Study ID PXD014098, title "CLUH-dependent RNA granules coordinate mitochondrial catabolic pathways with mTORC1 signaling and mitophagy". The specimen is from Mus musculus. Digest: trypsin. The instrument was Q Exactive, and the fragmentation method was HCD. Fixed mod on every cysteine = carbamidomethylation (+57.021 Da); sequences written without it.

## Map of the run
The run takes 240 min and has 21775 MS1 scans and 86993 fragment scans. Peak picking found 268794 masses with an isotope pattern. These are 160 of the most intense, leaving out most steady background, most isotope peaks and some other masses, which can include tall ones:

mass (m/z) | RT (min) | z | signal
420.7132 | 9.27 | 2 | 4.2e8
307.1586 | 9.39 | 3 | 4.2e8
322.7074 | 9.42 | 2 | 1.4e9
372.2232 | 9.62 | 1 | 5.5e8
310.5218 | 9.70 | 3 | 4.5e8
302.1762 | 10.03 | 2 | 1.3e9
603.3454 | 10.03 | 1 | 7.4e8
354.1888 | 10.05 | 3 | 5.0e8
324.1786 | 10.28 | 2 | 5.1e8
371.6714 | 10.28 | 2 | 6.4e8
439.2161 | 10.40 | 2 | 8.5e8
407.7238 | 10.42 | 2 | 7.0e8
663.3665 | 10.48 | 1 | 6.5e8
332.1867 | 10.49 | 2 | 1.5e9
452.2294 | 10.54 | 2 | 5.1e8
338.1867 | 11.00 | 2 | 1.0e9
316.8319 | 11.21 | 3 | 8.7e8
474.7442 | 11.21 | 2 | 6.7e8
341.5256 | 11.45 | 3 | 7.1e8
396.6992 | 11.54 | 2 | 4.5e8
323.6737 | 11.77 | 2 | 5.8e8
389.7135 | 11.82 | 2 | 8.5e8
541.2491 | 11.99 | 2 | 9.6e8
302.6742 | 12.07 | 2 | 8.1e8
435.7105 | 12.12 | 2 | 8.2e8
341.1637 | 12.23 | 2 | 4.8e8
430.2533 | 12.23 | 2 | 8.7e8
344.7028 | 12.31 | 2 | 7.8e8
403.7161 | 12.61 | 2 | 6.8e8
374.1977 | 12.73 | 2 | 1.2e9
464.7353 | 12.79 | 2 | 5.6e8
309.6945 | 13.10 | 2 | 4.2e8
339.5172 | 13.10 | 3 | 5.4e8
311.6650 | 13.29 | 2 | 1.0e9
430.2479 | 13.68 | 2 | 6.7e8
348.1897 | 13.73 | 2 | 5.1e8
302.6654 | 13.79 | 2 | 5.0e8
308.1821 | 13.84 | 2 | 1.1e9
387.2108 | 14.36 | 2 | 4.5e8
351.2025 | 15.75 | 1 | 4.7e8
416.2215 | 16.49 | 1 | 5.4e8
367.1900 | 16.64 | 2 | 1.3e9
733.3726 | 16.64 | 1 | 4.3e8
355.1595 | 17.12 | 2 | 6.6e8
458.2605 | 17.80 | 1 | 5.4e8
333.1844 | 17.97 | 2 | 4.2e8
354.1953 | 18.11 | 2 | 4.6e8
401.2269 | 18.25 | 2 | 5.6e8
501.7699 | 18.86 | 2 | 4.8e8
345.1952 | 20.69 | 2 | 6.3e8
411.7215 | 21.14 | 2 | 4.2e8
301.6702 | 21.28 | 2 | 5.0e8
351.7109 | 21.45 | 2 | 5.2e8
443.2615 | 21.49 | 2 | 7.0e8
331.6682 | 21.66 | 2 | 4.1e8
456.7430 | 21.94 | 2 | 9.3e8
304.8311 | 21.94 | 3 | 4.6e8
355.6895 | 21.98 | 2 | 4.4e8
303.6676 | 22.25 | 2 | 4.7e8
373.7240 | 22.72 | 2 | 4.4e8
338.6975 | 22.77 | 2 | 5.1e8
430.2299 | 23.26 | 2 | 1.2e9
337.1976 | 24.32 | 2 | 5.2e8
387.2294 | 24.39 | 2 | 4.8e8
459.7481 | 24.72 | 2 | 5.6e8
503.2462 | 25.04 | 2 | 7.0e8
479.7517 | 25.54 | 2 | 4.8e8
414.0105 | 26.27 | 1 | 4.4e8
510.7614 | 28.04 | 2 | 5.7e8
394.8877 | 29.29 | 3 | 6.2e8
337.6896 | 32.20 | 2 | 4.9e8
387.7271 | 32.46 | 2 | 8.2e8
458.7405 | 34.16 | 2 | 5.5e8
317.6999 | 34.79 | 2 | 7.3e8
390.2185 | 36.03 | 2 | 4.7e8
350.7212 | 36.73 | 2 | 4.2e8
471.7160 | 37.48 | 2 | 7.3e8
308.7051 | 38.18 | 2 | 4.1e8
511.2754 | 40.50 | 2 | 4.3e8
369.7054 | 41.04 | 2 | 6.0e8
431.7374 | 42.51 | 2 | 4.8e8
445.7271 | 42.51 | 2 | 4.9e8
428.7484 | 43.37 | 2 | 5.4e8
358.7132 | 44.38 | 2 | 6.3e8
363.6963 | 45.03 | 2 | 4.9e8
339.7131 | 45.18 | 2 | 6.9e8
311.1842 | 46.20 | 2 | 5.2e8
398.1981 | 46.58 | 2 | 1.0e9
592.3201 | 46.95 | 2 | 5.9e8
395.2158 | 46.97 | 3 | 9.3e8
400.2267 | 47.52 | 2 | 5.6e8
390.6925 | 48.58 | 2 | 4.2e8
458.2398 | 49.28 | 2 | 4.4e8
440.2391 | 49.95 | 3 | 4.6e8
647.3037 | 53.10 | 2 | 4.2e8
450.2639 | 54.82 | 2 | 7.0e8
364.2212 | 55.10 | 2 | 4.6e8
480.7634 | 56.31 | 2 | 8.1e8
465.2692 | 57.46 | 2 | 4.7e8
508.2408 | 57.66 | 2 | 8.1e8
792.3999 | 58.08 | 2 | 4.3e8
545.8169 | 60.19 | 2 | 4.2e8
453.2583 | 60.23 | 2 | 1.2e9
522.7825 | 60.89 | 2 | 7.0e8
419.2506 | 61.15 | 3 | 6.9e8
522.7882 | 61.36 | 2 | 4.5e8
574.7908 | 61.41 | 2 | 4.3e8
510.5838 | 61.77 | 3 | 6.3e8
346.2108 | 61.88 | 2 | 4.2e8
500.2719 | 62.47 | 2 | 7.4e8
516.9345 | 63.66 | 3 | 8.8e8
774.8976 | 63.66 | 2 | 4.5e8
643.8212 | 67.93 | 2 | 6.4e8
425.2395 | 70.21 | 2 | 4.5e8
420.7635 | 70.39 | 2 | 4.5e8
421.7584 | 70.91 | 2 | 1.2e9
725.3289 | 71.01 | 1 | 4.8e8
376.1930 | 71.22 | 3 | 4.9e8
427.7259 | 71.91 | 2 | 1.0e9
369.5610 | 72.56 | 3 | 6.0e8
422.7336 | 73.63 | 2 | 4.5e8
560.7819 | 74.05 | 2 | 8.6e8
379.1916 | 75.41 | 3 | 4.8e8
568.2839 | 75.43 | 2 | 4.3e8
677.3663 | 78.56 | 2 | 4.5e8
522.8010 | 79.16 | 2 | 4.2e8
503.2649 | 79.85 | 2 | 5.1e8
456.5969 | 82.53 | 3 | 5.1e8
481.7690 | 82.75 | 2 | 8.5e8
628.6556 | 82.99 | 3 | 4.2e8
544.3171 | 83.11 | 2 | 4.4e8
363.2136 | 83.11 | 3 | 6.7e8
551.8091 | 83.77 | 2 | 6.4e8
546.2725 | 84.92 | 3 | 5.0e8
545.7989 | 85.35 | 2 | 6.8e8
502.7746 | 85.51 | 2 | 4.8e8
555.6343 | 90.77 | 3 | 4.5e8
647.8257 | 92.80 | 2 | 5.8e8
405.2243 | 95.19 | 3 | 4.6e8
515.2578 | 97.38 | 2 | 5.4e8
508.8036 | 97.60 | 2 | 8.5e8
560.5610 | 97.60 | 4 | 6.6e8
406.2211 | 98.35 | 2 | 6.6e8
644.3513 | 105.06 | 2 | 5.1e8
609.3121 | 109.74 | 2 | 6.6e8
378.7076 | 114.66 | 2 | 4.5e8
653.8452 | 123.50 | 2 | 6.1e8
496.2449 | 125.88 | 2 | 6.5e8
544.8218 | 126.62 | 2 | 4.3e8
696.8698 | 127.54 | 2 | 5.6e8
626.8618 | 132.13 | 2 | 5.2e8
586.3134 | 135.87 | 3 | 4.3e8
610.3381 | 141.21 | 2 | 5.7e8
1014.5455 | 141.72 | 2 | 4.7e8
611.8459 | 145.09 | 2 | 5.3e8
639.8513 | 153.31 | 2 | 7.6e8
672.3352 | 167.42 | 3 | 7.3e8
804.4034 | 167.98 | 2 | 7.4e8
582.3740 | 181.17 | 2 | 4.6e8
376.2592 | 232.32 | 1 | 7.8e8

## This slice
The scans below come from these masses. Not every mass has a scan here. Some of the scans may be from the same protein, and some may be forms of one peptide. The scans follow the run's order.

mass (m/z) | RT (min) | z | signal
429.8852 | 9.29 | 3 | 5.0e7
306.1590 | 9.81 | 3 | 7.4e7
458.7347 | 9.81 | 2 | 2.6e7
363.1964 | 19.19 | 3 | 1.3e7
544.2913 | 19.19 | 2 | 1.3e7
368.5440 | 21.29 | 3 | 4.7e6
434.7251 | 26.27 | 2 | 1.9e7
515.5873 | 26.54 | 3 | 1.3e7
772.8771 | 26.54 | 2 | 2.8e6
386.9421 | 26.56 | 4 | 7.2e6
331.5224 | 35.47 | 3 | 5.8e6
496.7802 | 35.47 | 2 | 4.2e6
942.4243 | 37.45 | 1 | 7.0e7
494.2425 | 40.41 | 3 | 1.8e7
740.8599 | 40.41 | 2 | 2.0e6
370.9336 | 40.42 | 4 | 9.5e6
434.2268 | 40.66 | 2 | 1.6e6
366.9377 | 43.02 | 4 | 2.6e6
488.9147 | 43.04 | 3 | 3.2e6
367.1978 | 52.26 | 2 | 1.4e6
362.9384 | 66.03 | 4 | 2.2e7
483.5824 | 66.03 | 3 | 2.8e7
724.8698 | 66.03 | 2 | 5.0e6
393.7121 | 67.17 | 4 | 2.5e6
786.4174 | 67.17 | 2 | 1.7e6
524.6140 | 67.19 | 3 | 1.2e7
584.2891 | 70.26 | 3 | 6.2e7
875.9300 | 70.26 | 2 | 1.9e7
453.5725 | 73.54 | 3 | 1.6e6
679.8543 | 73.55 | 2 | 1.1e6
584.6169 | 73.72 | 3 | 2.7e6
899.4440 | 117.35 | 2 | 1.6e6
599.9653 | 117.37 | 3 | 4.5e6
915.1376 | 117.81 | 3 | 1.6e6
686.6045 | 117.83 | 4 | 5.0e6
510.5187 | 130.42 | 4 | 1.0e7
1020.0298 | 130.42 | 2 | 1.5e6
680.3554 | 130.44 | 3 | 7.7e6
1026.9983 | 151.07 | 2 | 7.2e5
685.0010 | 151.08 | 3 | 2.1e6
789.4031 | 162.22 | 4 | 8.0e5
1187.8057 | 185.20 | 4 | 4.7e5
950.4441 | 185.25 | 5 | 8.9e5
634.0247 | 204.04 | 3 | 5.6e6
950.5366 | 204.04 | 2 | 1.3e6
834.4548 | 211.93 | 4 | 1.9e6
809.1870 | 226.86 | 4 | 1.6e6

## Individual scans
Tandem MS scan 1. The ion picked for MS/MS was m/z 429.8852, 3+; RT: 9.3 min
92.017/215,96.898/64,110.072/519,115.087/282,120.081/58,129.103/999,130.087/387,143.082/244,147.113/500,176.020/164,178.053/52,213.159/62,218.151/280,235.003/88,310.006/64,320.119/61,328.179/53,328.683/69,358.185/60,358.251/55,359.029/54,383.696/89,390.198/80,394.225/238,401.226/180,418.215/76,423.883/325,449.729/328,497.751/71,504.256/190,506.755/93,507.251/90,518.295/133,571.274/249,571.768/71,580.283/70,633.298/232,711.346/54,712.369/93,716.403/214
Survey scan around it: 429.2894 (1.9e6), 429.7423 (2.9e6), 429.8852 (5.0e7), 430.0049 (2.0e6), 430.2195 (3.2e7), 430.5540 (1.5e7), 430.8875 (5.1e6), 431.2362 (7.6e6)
ID: ARFEEHKNEK (confident)
Protein: NADH dehydrogenase [ubiquinone] 1 beta subcomplex subunit 9 (Ndufb9, Q9CQJ8)
Assignments: y1-H2O+ 129.103; H immonium 110.072; y1+ 147.113; y1-NH3+ 130.087; b7++ 449.729; p-H2O+++ 423.883; b9++ 571.274; b5+ 633.298; b4+ 504.256; y4+ 518.295; b8++ 506.755; y6-H2O++ 383.696; y3+ 390.198; b8-H2O++ 497.751; b3-NH3+ 358.185; F immonium 120.081; y5++ 328.179

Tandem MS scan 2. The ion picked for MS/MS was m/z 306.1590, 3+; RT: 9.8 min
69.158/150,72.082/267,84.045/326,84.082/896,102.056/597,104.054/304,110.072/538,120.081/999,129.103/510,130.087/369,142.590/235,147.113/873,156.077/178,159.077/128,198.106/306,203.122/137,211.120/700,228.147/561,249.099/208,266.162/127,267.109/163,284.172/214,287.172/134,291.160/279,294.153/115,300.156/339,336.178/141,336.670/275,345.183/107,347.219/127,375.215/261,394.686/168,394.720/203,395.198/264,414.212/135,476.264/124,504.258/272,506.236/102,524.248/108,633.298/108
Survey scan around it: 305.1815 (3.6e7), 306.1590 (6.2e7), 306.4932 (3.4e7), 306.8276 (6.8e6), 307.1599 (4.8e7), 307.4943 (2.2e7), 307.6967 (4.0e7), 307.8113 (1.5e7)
Against scan 1, this peptide measures about 371.18 Da lighter. The peaks in common include that scan's b4+, b5+ and y1+. Shifted by that mass, divided by the ion's charge: scan 1's y5++ to 142.590 (y2++ here).
ID: ARFEEHK (confident)
Protein: NADH dehydrogenase [ubiquinone] 1 beta subcomplex subunit 9 (Ndufb9, Q9CQJ8)
Assignments: F immonium 120.081; K-NH3 immonium 84.082; y1+ 147.113; b2-NH3+ 211.120; E immonium 102.056; b2+ 228.147; H immonium 110.072; y1-H2O+ 129.103; y1-NH3+ 130.087; p-H2O+++ 300.156; E-H2O immonium 84.045; y3-H2O++ 198.106; b4+ 504.258; b3+ 375.215; y2++ 142.590; y2+ 284.172; internal EH-H2O 249.099; internal EH 267.109; y6-H2O++ 414.212; y2-H2O+ 266.162; a3+ 347.219; a4+ 476.264; b5+ 633.298; y4-H2O+ 524.248

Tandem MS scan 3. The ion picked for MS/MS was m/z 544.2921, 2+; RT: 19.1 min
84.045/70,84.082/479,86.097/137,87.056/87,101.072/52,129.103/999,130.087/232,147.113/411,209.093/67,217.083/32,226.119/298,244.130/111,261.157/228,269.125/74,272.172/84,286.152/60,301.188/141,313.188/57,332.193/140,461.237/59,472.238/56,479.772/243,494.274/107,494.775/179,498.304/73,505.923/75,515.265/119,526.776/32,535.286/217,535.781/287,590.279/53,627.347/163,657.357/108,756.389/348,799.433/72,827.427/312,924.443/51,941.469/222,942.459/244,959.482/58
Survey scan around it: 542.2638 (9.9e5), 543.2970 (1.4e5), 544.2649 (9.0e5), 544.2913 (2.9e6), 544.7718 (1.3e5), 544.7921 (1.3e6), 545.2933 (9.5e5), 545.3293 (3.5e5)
ID: ERIVEEANK (confident)
Protein: Heme oxygenase 2 (Hmox2, O70252)
Assignments: y1-H2O+ 129.103; K-NH3 immonium 84.082; y1+ 147.113; b6+ 756.389; b7+ 827.427; p-NH3++ 535.781; y8++ 479.772; y1-NH3+ 130.087; y2+ 261.157; b8+ 941.469; p-H2O++ 535.286; b5+ 627.347; y3+ 332.193; L/I immonium 86.097; y2-NH3+ 244.130; N immonium 87.056; b2-NH3+ 269.125; b4+ 498.304; a7+ 799.433; E-H2O immonium 84.045; b2+ 286.152; y4+ 461.237; y5+ 590.279; b8-NH3+ 924.443

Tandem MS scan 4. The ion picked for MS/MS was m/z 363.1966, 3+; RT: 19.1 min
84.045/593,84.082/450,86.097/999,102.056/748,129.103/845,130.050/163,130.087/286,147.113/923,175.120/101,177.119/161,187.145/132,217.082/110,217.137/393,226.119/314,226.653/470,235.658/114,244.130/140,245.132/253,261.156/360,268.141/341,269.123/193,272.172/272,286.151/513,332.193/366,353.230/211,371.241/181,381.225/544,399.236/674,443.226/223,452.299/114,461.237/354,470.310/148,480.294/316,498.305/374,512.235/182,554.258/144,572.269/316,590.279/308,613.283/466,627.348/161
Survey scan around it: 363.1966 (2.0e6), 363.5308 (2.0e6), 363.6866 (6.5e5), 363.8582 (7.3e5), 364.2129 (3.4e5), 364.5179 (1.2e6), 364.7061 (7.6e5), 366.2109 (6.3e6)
Same neutral mass as scan 3, at another charge and at about the same time. Recurring here: that scan's b2+, b4+, b5+, y1+, y2+, y3+, y4+ and y5+.
ID: ERIVEEANK (confident)
Protein: Heme oxygenase 2 (Hmox2, O70252)
Assignments: L/I immonium 86.097; y1+ 147.113; y1-H2O+ 129.103; a1+ 102.056; b3+ 399.236; E-H2O immonium 84.045; b3-H2O+ 381.225; b2+ 286.151; K-NH3 immonium 84.082; b4+ 498.305; y3+ 332.193; y2+ 261.156; y4+ 461.237; b2-H2O+ 268.141; y5-H2O+ 572.269; b4-H2O+ 480.294; y5+ 590.279; y1-NH3+ 130.087; y4-H2O+ 443.226; b2-NH3+ 269.123; a3+ 371.241; b5+ 627.348; a4+ 470.310; y2-NH3+ 244.130

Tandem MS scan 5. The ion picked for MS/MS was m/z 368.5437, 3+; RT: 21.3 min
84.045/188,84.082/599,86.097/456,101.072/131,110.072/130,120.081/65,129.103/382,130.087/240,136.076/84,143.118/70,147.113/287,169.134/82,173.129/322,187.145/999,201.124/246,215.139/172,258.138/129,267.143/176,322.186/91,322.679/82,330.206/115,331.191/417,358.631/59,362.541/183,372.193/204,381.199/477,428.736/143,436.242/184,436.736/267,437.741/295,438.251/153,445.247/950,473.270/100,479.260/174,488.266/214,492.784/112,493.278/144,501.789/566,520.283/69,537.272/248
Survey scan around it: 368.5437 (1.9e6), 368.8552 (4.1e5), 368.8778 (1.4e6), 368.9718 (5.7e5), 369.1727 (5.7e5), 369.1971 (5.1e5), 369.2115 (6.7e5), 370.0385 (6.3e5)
ID: no confident match

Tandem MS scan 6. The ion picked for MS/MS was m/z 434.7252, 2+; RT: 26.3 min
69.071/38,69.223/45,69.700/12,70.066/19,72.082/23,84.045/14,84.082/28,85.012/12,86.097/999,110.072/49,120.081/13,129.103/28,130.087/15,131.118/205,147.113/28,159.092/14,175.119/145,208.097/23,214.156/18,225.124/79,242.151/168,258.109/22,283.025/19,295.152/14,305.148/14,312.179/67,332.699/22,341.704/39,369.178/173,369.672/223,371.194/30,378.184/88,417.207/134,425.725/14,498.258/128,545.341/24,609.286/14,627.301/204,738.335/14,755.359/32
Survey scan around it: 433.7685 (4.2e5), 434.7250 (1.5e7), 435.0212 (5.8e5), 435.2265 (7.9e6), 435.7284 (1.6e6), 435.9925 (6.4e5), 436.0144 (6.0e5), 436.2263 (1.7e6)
ID: LQETYSK (confident)
Protein: Ubiquitin-conjugating enzyme E2 C (Ube2c, Q9D1C1) (or a close relative)
Assignments: L/I immonium 86.097; y6-NH3++ 369.672; y5+ 627.301; y6-H2O++ 369.178; b2+ 242.151; y4+ 498.258; y6++ 378.184; b2-NH3+ 225.124; y6+ 755.359; b3+ 371.194; y1+ 147.113; y1-H2O+ 129.103; K-NH3 immonium 84.082; internal QE 258.109; a2+ 214.156; y1-NH3+ 130.087; y5-H2O+ 609.286; E-H2O immonium 84.045; y5-H2O++ 305.148; y6-NH3+ 738.335; p-H2O++ 425.725

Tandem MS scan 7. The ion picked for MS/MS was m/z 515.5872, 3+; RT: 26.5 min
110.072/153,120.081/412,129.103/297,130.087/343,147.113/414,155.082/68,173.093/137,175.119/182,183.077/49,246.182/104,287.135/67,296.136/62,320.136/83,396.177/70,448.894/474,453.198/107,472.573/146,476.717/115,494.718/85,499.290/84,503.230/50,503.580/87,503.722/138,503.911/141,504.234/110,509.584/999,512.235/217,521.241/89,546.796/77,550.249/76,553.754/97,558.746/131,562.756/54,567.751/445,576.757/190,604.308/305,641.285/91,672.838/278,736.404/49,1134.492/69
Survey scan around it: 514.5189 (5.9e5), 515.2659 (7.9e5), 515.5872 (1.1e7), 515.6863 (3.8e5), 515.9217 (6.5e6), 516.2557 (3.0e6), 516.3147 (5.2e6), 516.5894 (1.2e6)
ID: EAHDRAENTQFVK (confident)
Protein: Heme oxygenase 2 (Hmox2, O70252)
Assignments: p-H2O+++ 509.584; y11+++ 448.894; b10-H2O++ 567.751; y1+ 147.113; F immonium 120.081; y1-NH3+ 130.087; y10++ 604.308; y1-H2O+ 129.103; y11++ 672.838; b10++ 576.757; H immonium 110.072; y12+++ 472.573; b9-H2O++ 503.722; a2+ 173.093; b8-H2O++ 453.198; y2+ 246.182; b11-H2O++ 641.285; b3-H2O+ 320.136; y9++ 546.796; b7-H2O++ 396.177; b10-H2O+ 1134.492; b5-H2O++ 296.136; y6+ 736.404; b2-H2O+ 183.077

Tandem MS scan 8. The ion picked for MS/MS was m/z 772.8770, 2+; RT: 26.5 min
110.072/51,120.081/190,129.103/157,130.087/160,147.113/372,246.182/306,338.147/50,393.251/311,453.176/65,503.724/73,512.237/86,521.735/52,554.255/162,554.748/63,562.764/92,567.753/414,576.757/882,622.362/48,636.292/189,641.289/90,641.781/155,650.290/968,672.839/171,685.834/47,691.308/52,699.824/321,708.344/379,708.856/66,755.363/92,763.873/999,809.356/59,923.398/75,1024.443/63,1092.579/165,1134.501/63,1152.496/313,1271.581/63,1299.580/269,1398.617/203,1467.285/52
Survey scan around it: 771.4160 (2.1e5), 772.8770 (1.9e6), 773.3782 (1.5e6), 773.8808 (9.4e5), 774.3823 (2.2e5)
Same neutral mass as scan 7, at another charge and at about the same time. Recurring here: scan 7's b10++, y1+, y2+ and y11++.
ID: EAHDRAENTQFVK (confident)
Protein: Heme oxygenase 2 (Hmox2, O70252)
Assignments: p-H2O++ 763.873; b11++ 650.290; b10++ 576.757; b10-H2O++ 567.753; y1+ 147.113; b12++ 699.824; b10+ 1152.496; y3+ 393.251; y2+ 246.182; b11+ 1299.580; F immonium 120.081; y11++ 672.839; y9+ 1092.579; y1-NH3+ 130.087; y1-H2O+ 129.103; b11-NH3++ 641.781; b11-H2O++ 641.289; b8+ 923.398; b9-H2O++ 503.724; b4+ 453.176; b9+ 1024.443; a11+ 1271.581; b10-H2O+ 1134.501; b7+ 809.356; b12-NH3++ 691.308; H immonium 110.072; b3+ 338.147; y5+ 622.362

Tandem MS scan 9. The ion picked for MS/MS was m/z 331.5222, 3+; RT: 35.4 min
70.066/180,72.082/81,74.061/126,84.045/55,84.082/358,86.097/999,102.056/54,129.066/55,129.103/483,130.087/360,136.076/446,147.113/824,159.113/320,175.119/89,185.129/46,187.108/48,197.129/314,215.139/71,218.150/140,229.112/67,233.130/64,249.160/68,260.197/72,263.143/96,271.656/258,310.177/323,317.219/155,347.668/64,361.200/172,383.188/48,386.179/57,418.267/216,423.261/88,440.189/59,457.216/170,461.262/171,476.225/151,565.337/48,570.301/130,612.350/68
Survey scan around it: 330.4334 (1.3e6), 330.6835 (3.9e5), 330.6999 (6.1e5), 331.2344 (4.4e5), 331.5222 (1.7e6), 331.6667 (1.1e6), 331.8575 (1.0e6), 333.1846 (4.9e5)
ID: ANRDLIYK (confident)
Protein: Catenin alpha-1 (Ctnna1, P26231)
Assignments: L/I immonium 86.097; y1+ 147.113; y1-H2O+ 129.103; Y immonium 136.076; y1-NH3+ 130.087; K-NH3 immonium 84.082; y2+ 310.177; y7++ 461.262; b4+ 457.216; b5+ 570.301; y1++ 74.061; y3+ 423.261; b4++ 229.112; b4-NH3+ 440.189; internal NRD 386.179

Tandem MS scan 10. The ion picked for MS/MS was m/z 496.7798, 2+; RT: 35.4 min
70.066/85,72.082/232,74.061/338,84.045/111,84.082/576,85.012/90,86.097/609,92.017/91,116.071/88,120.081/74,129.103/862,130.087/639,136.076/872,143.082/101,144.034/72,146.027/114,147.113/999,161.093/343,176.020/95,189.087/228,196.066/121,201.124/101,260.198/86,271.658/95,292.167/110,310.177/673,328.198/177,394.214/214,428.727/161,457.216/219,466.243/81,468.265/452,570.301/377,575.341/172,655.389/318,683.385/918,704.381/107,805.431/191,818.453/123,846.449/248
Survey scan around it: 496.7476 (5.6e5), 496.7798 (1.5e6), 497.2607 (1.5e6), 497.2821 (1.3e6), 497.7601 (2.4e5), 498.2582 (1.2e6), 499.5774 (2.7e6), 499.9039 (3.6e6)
Same neutral mass as scan 9, at another charge and at about the same time. The peaks in common include scan 9's b4+, b5+, y1+ and y2+.
ID: ANRDLIYK (confident)
Protein: Catenin alpha-1 (Ctnna1, P26231)
Assignments: y1+ 147.113; b6+ 683.385; Y immonium 136.076; y1-H2O+ 129.103; y2+ 310.177; y1-NH3+ 130.087; L/I immonium 86.097; K-NH3 immonium 84.082; b5+ 570.301; a6+ 655.389; b7+ 846.449; b4+ 457.216; a7+ 818.453; y2-H2O+ 292.167

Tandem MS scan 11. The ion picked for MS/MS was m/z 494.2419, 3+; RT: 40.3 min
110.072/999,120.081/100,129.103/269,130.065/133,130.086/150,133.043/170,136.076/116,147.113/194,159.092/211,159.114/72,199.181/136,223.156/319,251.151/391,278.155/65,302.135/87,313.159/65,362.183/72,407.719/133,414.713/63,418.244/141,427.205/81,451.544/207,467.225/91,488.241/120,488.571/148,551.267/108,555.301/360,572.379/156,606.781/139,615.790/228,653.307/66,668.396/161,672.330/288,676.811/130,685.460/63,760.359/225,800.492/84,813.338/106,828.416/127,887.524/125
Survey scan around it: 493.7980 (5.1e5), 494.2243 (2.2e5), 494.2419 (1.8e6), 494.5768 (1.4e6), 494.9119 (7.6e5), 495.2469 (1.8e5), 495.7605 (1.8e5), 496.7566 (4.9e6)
ID: HLESWCIHRDK (confident)
Protein: NADH dehydrogenase [ubiquinone] 1 beta subcomplex subunit 9 (Ndufb9, Q9CQJ8)
Assignments: H immonium 110.072; b2+ 251.151; y4+ 555.301; a2+ 223.156; y10++ 672.330; y1-H2O+ 129.103; y9++ 615.790; W immonium 159.092; y1+ 147.113; C(cam) immonium 133.043; y1-NH3+ 130.086; p-NH3+++ 488.571; y3+ 418.244; y9-H2O++ 606.781; y6+ 828.416; p-H2O+++ 488.241; y8++ 551.267; b6+ 813.338; b4+ 467.225; b3-H2O+ 362.183; b5+ 653.307; y4++ 278.155; y6++ 414.713

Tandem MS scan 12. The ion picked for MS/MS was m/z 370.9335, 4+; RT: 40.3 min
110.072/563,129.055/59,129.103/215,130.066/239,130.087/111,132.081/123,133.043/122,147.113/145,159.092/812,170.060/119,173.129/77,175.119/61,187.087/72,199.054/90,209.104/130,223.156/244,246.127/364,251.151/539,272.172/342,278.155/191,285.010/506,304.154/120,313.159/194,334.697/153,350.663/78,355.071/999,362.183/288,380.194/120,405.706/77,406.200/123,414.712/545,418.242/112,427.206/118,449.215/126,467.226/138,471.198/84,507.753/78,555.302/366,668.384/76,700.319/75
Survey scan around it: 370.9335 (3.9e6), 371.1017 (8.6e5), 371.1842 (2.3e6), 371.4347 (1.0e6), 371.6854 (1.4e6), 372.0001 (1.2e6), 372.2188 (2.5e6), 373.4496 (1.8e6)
Same neutral mass as scan 11, at another charge and at about the same time. Recurring here: scan 11's b2+, b4+, y1+, y3+, y4+, y4++ and y6++.
ID: HLESWCIHRDK (confident)
Protein: NADH dehydrogenase [ubiquinone] 1 beta subcomplex subunit 9 (Ndufb9, Q9CQJ8)
Assignments: W immonium 159.092; H immonium 110.072; y6++ 414.712; b2+ 251.151; y4+ 555.302; b3-H2O+ 362.183; a2+ 223.156; y1-H2O+ 129.103; y4++ 278.155; y5++ 334.697; y1+ 147.113; b4+ 467.226; b4-H2O+ 449.215; y6-NH3++ 406.200; C(cam) immonium 133.043; b3+ 380.194; y3+ 418.242; y1-NH3+ 130.087; y7++ 507.753; y6-H2O++ 405.706; y5+ 668.384

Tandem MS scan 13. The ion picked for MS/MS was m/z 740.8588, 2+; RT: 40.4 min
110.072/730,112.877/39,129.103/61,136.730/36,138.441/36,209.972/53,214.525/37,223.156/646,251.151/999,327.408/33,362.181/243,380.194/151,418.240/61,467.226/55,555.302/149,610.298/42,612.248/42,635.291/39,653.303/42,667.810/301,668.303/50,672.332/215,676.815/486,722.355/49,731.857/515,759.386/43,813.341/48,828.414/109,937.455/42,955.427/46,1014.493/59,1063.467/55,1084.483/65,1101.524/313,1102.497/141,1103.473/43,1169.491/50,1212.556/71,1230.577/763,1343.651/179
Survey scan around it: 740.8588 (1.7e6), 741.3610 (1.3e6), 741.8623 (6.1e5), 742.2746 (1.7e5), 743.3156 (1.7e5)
Same neutral mass as scan 11, in a different charge state and at about the same time. Recurring here: scan 11's b2+, b4+, b5+, b6+, y3+, y4+, y6+ and y10++.
ID: HLESWCIHRDK (confident)
Protein: NADH dehydrogenase [ubiquinone] 1 beta subcomplex subunit 9 (Ndufb9, Q9CQJ8)
Assignments: b2+ 251.151; y9+ 1230.577; H immonium 110.072; a2+ 223.156; p-H2O++ 731.857; y8+ 1101.524; b10++ 667.810; b3-H2O+ 362.181; y10++ 672.332; y10+ 1343.651; b3+ 380.194; y4+ 555.302; y6+ 828.414; y9-H2O+ 1212.556; y8-NH3+ 1084.483; y1-H2O+ 129.103; y3+ 418.240; y7+ 1014.493; b4+ 467.226; b8+ 1063.467; b6+ 813.341; b5+ 653.303; b9++ 610.298; b5-H2O+ 635.291

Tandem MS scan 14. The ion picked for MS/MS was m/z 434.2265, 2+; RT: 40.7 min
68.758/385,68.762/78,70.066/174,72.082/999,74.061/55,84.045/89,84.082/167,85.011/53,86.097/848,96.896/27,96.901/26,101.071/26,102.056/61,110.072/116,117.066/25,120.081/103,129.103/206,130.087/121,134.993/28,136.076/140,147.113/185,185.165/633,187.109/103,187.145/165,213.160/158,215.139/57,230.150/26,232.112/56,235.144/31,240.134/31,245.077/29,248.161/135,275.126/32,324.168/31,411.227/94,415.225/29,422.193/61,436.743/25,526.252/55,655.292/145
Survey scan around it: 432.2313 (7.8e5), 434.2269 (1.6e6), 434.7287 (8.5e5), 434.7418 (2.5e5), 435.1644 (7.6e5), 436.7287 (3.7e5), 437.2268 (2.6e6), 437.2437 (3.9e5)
ID: VLEDYTK (confident)
Protein: Polyamine-transporting ATPase 13A3 (Atp13a3, Q5XF89)
Assignments: V immonium 72.082; L/I immonium 86.097; a2+ 185.165; y1-H2O+ 129.103; y1+ 147.113; K-NH3 immonium 84.082; b2+ 213.160; y5+ 655.292; Y immonium 136.076; y2+ 248.161; y1-NH3+ 130.087; y3+ 411.227; E-H2O immonium 84.045; E immonium 102.056; y4+ 526.252; T immonium 74.061; internal ED 245.077; y2-H2O+ 230.150

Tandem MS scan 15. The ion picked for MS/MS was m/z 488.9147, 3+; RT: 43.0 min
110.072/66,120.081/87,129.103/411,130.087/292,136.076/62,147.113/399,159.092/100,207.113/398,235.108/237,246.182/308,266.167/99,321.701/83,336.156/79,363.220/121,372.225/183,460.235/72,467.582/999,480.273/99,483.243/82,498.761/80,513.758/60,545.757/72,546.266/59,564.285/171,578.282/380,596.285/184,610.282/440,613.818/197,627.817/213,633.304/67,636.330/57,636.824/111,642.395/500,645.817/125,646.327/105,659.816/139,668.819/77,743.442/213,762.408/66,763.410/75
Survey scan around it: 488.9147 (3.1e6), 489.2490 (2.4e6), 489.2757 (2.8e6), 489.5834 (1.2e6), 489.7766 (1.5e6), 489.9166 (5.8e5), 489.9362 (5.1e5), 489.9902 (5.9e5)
ID: LRM(ox)ESWDREVK (confident)
Protein: NADH dehydrogenase [ubiquinone] 1 beta subcomplex subunit 9 (Ndufb9, Q9CQJ8)
Assignments: p-CH4SO+++ 467.582; b9++ 610.282; y1-H2O+ 129.103; y1+ 147.113; y2+ 246.182; y1-NH3+ 130.087; b10++ 659.816; W immonium 159.092; y4++ 266.167; p-NH3+++ 483.243; b8++ 545.757; y7++ 460.235; b5+ 633.304; b4+ 546.266

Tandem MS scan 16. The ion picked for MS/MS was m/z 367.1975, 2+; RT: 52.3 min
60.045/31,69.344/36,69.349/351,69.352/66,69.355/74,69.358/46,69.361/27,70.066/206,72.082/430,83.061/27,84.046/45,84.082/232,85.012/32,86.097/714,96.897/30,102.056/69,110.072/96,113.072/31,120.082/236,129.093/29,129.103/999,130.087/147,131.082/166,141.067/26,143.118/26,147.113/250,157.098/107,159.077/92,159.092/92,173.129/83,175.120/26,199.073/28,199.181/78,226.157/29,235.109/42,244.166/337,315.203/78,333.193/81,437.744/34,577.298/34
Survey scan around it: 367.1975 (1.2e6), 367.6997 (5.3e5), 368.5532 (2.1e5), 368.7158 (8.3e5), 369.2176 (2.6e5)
ID: GVDFAPK (possible)
Protein: Superkiller complex protein 2 (Skic2, Q6NZR5), if the peptide is right
Assignments: a2+ 129.103; V immonium 72.082; y2+ 244.166; y1+ 147.113; F immonium 120.082; K-NH3 immonium 84.082; P immonium 70.066; y1-NH3+ 130.087; b2+ 157.098; y3+ 315.203; y5+ 577.298; y2-H2O+ 226.157

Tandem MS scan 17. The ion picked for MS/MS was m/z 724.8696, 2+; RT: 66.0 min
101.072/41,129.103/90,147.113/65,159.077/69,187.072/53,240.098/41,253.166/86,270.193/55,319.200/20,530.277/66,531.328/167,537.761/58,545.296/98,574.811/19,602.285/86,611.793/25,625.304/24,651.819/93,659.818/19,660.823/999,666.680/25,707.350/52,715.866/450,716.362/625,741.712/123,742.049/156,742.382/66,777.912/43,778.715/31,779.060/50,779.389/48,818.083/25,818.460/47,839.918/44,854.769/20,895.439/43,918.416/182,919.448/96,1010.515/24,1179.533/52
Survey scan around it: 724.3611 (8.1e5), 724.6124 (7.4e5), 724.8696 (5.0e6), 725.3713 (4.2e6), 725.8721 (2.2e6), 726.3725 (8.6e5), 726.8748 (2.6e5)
Relative to scan 15, the neutral mass is about 16.00 Da lighter. The peaks in common include that scan's y1+. Shifted by that mass, divided by the ion's charge: that scan's b4+ to 530.277, b8++ to 537.761, b9++ to 602.285, b10++ to 651.819.
ID: LRMESWDREVK (confident)
Protein: NADH dehydrogenase [ubiquinone] 1 beta subcomplex subunit 9 (Ndufb9, Q9CQJ8)
Assignments: p-NH3++ 716.362; p-H2O++ 715.866; b7+ 918.416; y4+ 531.328; b10++ 651.819; y1-H2O+ 129.103; b2-NH3+ 253.166; b9++ 602.285; b4+ 530.277; y1+ 147.113; b8++ 537.761; b2+ 270.193; y10-NH3++ 659.818

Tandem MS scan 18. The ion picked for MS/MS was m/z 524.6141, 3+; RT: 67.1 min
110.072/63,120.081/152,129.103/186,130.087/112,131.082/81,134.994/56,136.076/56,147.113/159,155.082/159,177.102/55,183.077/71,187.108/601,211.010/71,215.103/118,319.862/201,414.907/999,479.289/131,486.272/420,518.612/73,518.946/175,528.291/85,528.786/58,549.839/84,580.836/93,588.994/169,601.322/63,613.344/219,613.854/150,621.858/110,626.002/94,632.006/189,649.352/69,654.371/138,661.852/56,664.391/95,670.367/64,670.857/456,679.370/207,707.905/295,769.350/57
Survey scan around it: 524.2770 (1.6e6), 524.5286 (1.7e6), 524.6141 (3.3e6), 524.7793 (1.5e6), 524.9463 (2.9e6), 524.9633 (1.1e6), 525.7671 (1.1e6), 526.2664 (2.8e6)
ID: DVDGLDRTAGAIRGR (probable)
Protein: Catenin alpha-1 (Ctnna1, P26231)
Assignments: y12+++ 414.907; a2+ 187.108; b13++ 670.857; y14+++ 486.272; y12-NH3++ 613.344; y13++ 679.370; p-NH3+++ 518.946; y9++ 479.289; b2+ 215.103; y12++ 621.858; y10-NH3++ 528.291; p-H2O+++ 518.612; y13-H2O++ 670.367; b13-H2O++ 661.852

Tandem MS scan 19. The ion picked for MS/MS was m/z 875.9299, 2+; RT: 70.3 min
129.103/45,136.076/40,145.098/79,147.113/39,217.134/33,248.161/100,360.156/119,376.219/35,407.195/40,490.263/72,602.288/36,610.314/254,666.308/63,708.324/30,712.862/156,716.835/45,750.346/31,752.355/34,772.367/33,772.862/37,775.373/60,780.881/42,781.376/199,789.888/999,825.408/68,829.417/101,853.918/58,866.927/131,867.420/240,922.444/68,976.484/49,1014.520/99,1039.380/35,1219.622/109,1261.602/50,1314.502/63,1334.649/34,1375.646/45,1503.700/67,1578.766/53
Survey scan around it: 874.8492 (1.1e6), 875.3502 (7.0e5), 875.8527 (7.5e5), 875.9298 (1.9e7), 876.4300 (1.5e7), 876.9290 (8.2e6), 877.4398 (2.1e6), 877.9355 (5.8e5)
ID: TAPFDSRFPNQNQTK (confident)
Protein: Cytochrome c oxidase subunit 6B1 (Cox6b1, P56391)
Assignments: y13++ 789.888; y10++ 610.314; p-NH3++ 867.420; y13-NH3++ 781.376; p-H2O++ 866.927; internal PFD 360.156; y10+ 1219.622; y7+ 829.417; y2+ 248.161; a2+ 145.098; y4+ 490.263; y14++ 825.408; b8+ 922.444; b13+ 1503.700; b7+ 775.373; y13+ 1578.766; b11+ 1261.602; y8+ 976.484; b12+ 1375.646; y1-H2O+ 129.103; y13-H2O++ 780.881; y1+ 147.113; y3+ 376.219; b13++ 752.355; y11+ 1334.649

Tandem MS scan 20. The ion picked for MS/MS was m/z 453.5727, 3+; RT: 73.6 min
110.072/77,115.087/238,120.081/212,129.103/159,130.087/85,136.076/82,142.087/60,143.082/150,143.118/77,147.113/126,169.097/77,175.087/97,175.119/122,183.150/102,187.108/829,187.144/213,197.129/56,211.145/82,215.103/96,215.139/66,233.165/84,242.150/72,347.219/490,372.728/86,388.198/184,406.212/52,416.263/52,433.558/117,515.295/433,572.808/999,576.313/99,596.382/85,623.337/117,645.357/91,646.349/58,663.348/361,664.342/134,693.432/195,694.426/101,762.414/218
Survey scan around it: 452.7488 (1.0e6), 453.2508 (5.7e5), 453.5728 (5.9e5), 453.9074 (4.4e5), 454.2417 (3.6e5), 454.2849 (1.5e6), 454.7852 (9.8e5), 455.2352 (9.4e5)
Compared with scan 18, this peptide measures about 213.12 Da lighter. Recurring here: scan 18's b2+. Shifted by that mass, divided by the ion's charge: scan 18's y9++ to 372.728 (y7++ here), y12++ to 515.295 (y10++ here), y13++ to 572.808 (y11++ here).
ID: DVDGLDRTAGAIR (probable)
Protein: Catenin alpha-1 (Ctnna1, P26231)
Assignments: y11++ 572.808; a2+ 187.108; y10++ 515.295; y1+ 175.119; b2+ 215.103; y7++ 372.728; internal GAI 242.150; y4+ 416.263

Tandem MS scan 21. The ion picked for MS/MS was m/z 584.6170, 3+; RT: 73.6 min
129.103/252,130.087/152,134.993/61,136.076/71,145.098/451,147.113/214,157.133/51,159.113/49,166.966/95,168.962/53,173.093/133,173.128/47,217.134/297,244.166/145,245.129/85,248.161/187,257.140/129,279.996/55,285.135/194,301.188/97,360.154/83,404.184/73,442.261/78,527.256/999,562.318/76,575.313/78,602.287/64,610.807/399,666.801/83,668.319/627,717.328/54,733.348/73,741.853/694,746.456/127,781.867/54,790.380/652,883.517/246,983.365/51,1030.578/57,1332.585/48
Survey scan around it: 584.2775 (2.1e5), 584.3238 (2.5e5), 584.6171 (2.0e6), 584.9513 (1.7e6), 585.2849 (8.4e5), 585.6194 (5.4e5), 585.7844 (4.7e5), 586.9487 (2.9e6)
ID: TAPFDSRFPNQNQ(deam)TK (possible) or TAPFDSRFPNQN(deam)QTK (unlikely) or TAPFDSRFPNQ(deam)NQTK (unlikely) or TAPFDSRFPN(deam)QNQTK (unlikely)
The fragments leave the site open.
Protein: Cytochrome c oxidase subunit 6B1 (Cox6b1, P56391)
Assignments, taking the likeliest candidate: y13+++ 527.256; y12++ 741.853; y13++ 790.380; y11++ 668.319; a2+ 145.098; y10++ 610.807; internal PF-CO 217.134; y1-H2O+ 129.103; y1+ 147.113; y2+ 248.161; y1-NH3+ 130.087; b2+ 173.093; internal PF 245.129; internal PFD 360.154; y6+ 733.348; y13-NH3++ 781.867

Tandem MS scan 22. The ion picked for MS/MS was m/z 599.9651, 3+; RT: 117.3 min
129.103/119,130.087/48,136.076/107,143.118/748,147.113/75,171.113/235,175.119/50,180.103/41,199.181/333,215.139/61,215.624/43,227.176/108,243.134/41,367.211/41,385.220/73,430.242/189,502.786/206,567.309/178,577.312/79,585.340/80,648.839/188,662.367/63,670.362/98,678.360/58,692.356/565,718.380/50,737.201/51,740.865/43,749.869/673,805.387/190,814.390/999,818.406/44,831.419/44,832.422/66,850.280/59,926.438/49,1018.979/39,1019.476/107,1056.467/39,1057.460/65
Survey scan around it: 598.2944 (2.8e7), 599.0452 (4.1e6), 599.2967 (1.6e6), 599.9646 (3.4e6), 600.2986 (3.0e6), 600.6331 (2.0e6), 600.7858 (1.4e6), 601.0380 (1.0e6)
ID: GLEDSYEGRLTFPTGR (confident)
Protein: Putative phospholipase B-like 2 (Plbd2, Q3TCN2)
Assignments: y14++ 814.390; a2+ 143.118; y13++ 749.869; y12++ 692.356; b2+ 171.113; y9++ 502.786; y14-H2O++ 805.387; y4+ 430.242; y11++ 648.839; y10++ 567.309; Y immonium 136.076; y5+ 577.312; internal LT 215.139; y6+ 678.360; y1+ 175.119; y13-H2O++ 740.865; y4++ 215.624; internal LE 243.134

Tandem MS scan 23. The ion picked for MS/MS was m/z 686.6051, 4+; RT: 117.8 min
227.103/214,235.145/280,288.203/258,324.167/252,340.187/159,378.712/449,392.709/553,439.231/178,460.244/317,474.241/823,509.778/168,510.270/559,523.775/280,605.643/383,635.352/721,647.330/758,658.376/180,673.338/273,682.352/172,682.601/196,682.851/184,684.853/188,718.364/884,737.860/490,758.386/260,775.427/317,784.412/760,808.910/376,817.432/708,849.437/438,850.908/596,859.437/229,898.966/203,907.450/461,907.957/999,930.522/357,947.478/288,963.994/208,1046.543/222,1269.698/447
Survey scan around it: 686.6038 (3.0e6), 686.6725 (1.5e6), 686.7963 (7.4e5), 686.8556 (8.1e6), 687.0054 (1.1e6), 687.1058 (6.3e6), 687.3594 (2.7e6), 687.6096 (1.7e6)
ID: YVDRIHYVGQNEPELLVAHAYTR (confident)
Protein: Heme oxygenase 2 (Hmox2, O70252)
Assignments: b15++ isotope 907.957; y6+ 718.364; b7++ 474.241; b6+ 784.412; y5+ 647.330; y11++ 635.352; y7+ 817.432; b14++ 850.908; y4+ 510.270; b6++ 392.709; b12++ 737.860; b15++ 907.450; y11+ 1269.698; y15++ 849.437; y8+ 930.522; b7+ 947.478; a2+ 235.145; b8++ 523.775; b11++ 673.338; y5++ 324.167; b8+ 1046.543; internal EP 227.103; b16++ 963.994; y16++ 898.966; p-NH3++++ isotope 682.601; p-NH3++++ 2nd isotope 682.851; y3+ 439.231; p-NH3++++ 682.352; internal PEL 340.187

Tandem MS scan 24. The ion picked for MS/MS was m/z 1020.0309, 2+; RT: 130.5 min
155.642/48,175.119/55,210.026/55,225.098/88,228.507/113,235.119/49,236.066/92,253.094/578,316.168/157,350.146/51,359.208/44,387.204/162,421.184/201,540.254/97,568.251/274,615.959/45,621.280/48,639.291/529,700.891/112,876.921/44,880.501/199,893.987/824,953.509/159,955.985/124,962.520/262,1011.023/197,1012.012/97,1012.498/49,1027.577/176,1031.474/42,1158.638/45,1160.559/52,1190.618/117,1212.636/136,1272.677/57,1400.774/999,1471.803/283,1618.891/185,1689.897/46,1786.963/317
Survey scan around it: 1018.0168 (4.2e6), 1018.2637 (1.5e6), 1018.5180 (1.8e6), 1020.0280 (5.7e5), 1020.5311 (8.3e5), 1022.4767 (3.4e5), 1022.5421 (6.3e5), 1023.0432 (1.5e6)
ID: DHPAFAPLYFPTELHRK (confident)
Protein: Heme oxygenase 2 (Hmox2, O70252)
Assignments: y11+ 1400.774; y15++ 893.987; b2+ 253.094; b6+ 639.291; y15+ 1786.963; y12+ 1471.803; b5+ 568.251; y16++ 962.520; b4+ 421.184; y7+ 880.501; p-H2O++ 1011.023; y13+ 1618.891; y8+ 1027.577; internal PAFA 387.204; y16-H2O++ 953.509; internal PAF 316.168; y9+ 1190.618; y11++ 700.891; a5+ 540.254; a2+ 225.098; b3+ 350.146; internal HP 235.119; b9+ 1012.498; b6-H2O+ 621.280; y14+ 1689.897

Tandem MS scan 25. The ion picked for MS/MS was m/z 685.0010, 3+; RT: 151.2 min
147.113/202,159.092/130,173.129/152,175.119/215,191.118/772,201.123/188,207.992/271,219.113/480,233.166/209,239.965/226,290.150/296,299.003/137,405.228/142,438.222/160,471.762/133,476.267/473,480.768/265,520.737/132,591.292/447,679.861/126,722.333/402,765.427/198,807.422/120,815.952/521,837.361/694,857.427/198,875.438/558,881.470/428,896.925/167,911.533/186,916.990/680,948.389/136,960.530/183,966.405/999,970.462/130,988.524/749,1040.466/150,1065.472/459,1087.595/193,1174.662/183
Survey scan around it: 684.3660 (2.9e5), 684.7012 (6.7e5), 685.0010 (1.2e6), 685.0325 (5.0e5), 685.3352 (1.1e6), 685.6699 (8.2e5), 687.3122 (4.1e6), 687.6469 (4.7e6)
ID: IFQRDQSLVEDMDAMVR (confident)
Protein: Putative phospholipase B-like 2 (Plbd2, Q3TCN2)
Assignments: y8+ 966.405; b8+ 988.524; y7+ 837.361; b7+ 875.438; y4+ 476.267; y9+ 1065.472; y5+ 591.292; y6+ 722.333; y1+ 175.119; a2+ 233.166; b7-H2O+ 857.427; b9+ 1087.595; internal SL 201.123; a8+ 960.530; y15++ 896.925; b7++ 438.222; internal SL-CO 173.129; y3+ 405.228; y8-H2O+ 948.389; y16++ 970.462

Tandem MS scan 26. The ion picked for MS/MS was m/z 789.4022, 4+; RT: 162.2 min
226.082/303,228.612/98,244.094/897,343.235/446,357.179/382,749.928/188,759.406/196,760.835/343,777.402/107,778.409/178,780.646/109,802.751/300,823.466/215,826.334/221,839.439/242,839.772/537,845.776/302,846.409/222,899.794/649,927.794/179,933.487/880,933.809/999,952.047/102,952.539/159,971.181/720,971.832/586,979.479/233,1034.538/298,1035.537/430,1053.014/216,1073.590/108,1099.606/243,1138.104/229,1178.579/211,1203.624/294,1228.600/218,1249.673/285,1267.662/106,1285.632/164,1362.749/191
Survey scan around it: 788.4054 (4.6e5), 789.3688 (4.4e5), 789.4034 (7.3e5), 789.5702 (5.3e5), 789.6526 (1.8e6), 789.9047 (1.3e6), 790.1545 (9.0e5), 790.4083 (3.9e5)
ID: NELTYQMEQDHNLQSVLQERELLPVK (probable)
Protein: ATP-dependent RNA helicase A (Dhx9, O70133)
Assignments: b2+ 244.094; y23+++ 933.487; y24+++ 971.181; y22+++ 899.794; y3+ 343.235; b3+ 357.179; b2-H2O+ 226.082; y20+++ 802.751; y20++ 1203.624; y19++ 1138.104; y18++ 1073.590; y21++ 1267.662; y16++ 952.047

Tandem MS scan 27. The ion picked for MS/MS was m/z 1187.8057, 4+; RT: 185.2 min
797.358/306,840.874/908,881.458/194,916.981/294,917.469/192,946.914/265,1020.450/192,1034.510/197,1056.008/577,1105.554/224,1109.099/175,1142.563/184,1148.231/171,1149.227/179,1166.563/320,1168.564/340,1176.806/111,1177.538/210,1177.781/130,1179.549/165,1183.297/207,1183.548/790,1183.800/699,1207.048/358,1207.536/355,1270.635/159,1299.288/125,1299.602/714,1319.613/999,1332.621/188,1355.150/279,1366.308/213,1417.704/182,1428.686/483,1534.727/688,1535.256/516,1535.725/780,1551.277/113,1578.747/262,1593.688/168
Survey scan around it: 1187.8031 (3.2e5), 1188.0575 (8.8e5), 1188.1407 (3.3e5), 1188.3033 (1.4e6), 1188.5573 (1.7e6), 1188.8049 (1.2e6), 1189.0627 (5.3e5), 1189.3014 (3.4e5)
ID: ATQLLREAEEEFWQNQHPQPYIFPDSPGGTSFERYECYK (possible)
Protein: NADH dehydrogenase [ubiquinone] 1 beta subcomplex subunit 9 (Ndufb9, Q9CQJ8), if the peptide is right
Assignments: y22++ 1319.613; y14++ 840.874; p-NH3++++ 1183.548; p-NH3++++ isotope 1183.800; b25++ 1534.727; b17++ 1056.008; b23++ 1428.686; y20++ 1207.048; b19++ 1168.564; y13++ 797.358; b22++ 1355.150; y16++ 946.914; p-H2O++++ 1183.297; y17++ 1020.450; b12+ 1417.704; b11+ 1270.635

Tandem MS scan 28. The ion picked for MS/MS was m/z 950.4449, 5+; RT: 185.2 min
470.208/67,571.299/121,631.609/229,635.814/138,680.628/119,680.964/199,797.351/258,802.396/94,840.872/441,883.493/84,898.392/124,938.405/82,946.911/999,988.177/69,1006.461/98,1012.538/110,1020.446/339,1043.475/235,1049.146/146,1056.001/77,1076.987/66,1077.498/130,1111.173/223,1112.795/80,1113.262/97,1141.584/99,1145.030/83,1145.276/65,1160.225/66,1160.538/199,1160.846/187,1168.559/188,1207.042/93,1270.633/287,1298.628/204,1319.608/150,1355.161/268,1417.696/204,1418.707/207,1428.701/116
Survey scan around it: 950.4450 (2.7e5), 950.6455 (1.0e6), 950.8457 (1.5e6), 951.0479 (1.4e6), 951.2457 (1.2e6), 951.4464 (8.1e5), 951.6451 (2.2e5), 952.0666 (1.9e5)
ID: ATQLLREAEEEFWQNQHPQPYIFPDSPGGTSFERYECYK (probable)
Protein: NADH dehydrogenase [ubiquinone] 1 beta subcomplex subunit 9 (Ndufb9, Q9CQJ8)
Assignments: y16++ 946.911; y14++ 840.872; y17++ 1020.446; b11+ 1270.633; b22++ 1355.161; y13++ 797.351; y16+++ 631.609; y27+++ 1111.173; b12+ isotope 1418.707; b21++ 1298.628; b12+ 1417.696; y17+++ isotope 680.964; b19++ 1168.559; y22++ 1319.608; y26+++ 1049.146; b11++ 635.814; y18++ isotope 1077.498; y15++ 898.392; b10++ 571.299; y17+++ 680.628; b23++ 1428.701; b9+ 1012.538; b10+ 1141.584; y25+++ 1006.461; b13++ 802.396; y20++ 1207.042; b8+ 883.493; y16-NH3++ 938.405; b17++ 1056.001; y3+ 470.208; y18++ 1076.987

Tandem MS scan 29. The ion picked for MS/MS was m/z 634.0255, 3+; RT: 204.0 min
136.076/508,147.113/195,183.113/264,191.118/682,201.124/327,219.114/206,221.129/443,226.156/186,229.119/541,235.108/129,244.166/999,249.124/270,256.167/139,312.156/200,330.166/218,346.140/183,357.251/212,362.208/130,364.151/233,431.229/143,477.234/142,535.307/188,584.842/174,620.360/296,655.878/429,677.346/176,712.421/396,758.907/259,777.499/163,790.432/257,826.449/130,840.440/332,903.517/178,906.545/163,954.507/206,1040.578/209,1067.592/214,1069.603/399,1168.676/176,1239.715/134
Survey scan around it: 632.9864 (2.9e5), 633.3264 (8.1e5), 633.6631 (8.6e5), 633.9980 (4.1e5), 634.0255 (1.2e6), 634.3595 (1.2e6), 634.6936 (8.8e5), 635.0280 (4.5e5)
ID: LDTFLAAVYEHAVILPK (confident)
Protein: Pantetheinase (Vnn1, Q9Z0K8)
Assignments: y2+ 244.166; b2+ 229.119; Y immonium 136.076; internal TF-CO 221.129; y12++ 655.878; y9+ 1069.603; y13++ 712.421; a2+ 201.124; y11++ 620.360; internal TF 249.124; internal DTF 364.151; b3+ 330.166; y3+ 357.251; b3-H2O+ 312.156; y1+ 147.113; y9++ 535.307; y2-H2O+ 226.156; internal DTF-H2O 346.140; y10+ 1168.676; y10++ 584.842; y7+ 777.499; y8+ 906.545; b4+ 477.234; internal LAA 256.167; y11+ 1239.715; internal TFL 362.208

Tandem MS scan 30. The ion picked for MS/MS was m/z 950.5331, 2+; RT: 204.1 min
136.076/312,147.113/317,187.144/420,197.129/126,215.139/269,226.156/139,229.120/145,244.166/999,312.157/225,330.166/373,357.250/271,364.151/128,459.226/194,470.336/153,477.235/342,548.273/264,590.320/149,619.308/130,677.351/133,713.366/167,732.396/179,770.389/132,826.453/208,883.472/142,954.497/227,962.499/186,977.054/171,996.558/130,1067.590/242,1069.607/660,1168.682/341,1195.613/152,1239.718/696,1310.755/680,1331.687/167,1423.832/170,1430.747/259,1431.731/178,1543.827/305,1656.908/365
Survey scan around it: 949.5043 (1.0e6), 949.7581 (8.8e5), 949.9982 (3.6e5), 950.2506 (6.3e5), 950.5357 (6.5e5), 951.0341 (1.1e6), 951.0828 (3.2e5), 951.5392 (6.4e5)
Same neutral mass as scan 29, in a different charge state and at about the same time. The peaks in common include scan 29's b3+, b4+, y1+, y2+, y3+, y9+, y10+ and y11+.
ID: LDTFLAAVYEHAVILPK (confident)
Protein: Pantetheinase (Vnn1, Q9Z0K8)
Assignments: y2+ 244.166; y11+ 1239.718; y12+ 1310.755; y9+ 1069.607; b3+ 330.166; b15+ 1656.908; b4+ 477.235; y10+ 1168.682; y1+ 147.113; Y immonium 136.076; b14+ 1543.827; y3+ 357.250; b13+ 1430.747; b3-H2O+ 312.157; b4-H2O+ 459.226; b7+ 732.396; y13+ 1423.832; b12+ 1331.687; y4+ 470.336; b5+ 590.320; b2+ 229.120; y2-H2O+ 226.156; internal DTF 364.151

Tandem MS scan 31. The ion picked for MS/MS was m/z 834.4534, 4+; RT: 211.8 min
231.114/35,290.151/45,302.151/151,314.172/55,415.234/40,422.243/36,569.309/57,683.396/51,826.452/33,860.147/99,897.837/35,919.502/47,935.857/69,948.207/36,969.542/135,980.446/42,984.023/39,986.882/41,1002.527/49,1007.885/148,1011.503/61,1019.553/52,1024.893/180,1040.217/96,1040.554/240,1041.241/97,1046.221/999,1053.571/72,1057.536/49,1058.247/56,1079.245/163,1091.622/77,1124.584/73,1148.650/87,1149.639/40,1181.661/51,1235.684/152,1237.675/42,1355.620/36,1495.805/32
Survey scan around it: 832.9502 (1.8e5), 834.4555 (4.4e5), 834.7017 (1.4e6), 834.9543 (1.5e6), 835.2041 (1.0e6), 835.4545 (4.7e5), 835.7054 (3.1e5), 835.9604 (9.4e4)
ID: no peptide assigned

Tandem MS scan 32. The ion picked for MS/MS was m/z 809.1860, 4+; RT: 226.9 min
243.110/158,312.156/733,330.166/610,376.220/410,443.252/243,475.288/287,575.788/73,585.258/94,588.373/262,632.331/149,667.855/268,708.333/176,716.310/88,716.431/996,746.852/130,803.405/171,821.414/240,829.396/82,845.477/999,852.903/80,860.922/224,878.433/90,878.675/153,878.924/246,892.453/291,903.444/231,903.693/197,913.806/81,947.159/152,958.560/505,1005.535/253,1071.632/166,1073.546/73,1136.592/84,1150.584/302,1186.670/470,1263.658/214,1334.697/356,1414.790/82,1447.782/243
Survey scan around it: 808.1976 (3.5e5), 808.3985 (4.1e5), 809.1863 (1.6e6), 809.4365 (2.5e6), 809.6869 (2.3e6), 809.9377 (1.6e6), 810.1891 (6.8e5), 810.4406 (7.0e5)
ID: DTLLPVSHSEALALMNQNLDLLEGAIVSAAK (probable)
Protein: Pantetheinase (Vnn1, Q9Z0K8)
Assignments: y9+ 845.477; y8+ 716.431; b3-H2O+ 312.156; b3+ 330.166; y10+ 958.560; y12+ 1186.670; y4+ 376.220; b13+ 1334.697; b11+ 1150.584; y5+ 475.288; b13++ 667.855; y6+ 588.373; b4+ 443.252; b14+ 1447.782; b12+ 1263.658; internal NQ 243.110; b12++ 632.331; b11++ 575.788

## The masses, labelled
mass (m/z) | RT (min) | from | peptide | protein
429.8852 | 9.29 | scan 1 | ARFEEHKNEK | Ndufb9
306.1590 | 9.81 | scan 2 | ARFEEHK | Ndufb9
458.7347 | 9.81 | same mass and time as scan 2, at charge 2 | ARFEEHK | Ndufb9
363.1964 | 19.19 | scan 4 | ERIVEEANK | Hmox2
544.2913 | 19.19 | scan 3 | ERIVEEANK | Hmox2
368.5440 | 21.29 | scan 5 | unassigned | -
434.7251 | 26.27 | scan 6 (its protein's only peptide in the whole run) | LQETYSK | Ube2c (or a close relative) (rests on one peptide)
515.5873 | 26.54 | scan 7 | EAHDRAENTQFVK | Hmox2
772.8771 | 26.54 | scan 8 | EAHDRAENTQFVK | Hmox2
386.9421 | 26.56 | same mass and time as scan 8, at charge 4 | EAHDRAENTQFVK | Hmox2
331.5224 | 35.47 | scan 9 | ANRDLIYK | Ctnna1
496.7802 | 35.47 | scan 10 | ANRDLIYK | Ctnna1
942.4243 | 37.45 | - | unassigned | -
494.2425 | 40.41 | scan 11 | HLESWCIHRDK | Ndufb9
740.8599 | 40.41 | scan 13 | HLESWCIHRDK | Ndufb9
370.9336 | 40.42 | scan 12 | HLESWCIHRDK | Ndufb9
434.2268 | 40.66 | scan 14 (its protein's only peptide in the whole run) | VLEDYTK | Atp13a3 (rests on one peptide)
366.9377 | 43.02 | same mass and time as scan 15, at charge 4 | LRM(ox)ESWDREVK | Ndufb9
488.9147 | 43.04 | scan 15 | LRM(ox)ESWDREVK | Ndufb9
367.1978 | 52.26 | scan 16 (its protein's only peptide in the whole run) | GVDFAPK (uncertain) | Skic2, if the peptide is right (rests on one peptide)
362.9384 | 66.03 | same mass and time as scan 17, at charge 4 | LRMESWDREVK | Ndufb9
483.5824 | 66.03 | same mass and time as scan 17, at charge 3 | LRMESWDREVK | Ndufb9
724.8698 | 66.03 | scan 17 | LRMESWDREVK | Ndufb9
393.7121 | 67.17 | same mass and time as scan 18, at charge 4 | DVDGLDRTAGAIRGR | Ctnna1
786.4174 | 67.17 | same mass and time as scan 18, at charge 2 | DVDGLDRTAGAIRGR | Ctnna1
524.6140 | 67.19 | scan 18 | DVDGLDRTAGAIRGR | Ctnna1
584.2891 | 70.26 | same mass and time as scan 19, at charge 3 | TAPFDSRFPNQNQTK | Cox6b1
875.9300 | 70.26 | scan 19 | TAPFDSRFPNQNQTK | Cox6b1
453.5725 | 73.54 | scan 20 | DVDGLDRTAGAIR | Ctnna1
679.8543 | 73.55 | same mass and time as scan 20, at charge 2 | DVDGLDRTAGAIR | Ctnna1
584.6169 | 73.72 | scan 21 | TAPFDSRFPNQNQ(deam)TK (site uncertain) | Cox6b1
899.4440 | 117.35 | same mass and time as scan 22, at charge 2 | GLEDSYEGRLTFPTGR | Plbd2
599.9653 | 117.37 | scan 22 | GLEDSYEGRLTFPTGR | Plbd2
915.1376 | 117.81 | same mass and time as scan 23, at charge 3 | YVDRIHYVGQNEPELLVAHAYTR | Hmox2
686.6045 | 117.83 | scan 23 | YVDRIHYVGQNEPELLVAHAYTR | Hmox2
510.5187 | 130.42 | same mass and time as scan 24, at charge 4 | DHPAFAPLYFPTELHRK | Hmox2
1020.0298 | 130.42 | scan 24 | DHPAFAPLYFPTELHRK | Hmox2
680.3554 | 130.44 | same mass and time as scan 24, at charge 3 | DHPAFAPLYFPTELHRK | Hmox2
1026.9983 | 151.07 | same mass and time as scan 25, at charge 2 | IFQRDQSLVEDMDAMVR | Plbd2
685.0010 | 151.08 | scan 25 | IFQRDQSLVEDMDAMVR | Plbd2
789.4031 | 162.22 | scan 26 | NELTYQMEQDHNLQSVLQERELLPVK | Dhx9
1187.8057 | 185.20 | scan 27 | ATQLLREAEEEFWQNQHPQPYIFPDSPGGTSFERYECYK (uncertain) | Ndufb9, if the peptide is right
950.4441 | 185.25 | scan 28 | ATQLLREAEEEFWQNQHPQPYIFPDSPGGTSFERYECYK | Ndufb9
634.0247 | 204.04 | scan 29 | LDTFLAAVYEHAVILPK | Vnn1
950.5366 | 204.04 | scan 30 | LDTFLAAVYEHAVILPK | Vnn1
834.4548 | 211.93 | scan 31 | unassigned | -
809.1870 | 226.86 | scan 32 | DTLLPVSHSEALALMNQNLDLLEGAIVSAAK | Vnn1

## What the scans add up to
- Scans 1, 2, 11, 12, 13, 15, 17 and 28: 5 peptides of NADH dehydrogenase [ubiquinone] 1 beta subcomplex subunit 9 (Ndufb9, Q9CQJ8). These scans cover residues 26-36, 46-55, 60-98 and 128-138 of its 179 residues. Scan 27 may belong here too.
- Scans 3, 4, 7, 8, 23 and 24: 4 peptides of Heme oxygenase 2 (Hmox2, O70252). These scans cover residues 42-54, 89-105, 133-155 and 216-224 of its 315 residues.
- Scans 9, 10, 18 and 20: 3 peptides of Catenin alpha-1 (Ctnna1, P26231). These scans cover residues 239-246 and 534-548 of its 906 residues.
- Scans 22 and 25: 2 peptides of Putative phospholipase B-like 2 (Plbd2, Q3TCN2). These scans cover residues 196-211 and 466-482 of its 594 residues.
- Scans 29, 30 and 32: 2 peptides of Pantetheinase (Vnn1, Q9Z0K8). These scans cover residues 24-71 of its 512 residues.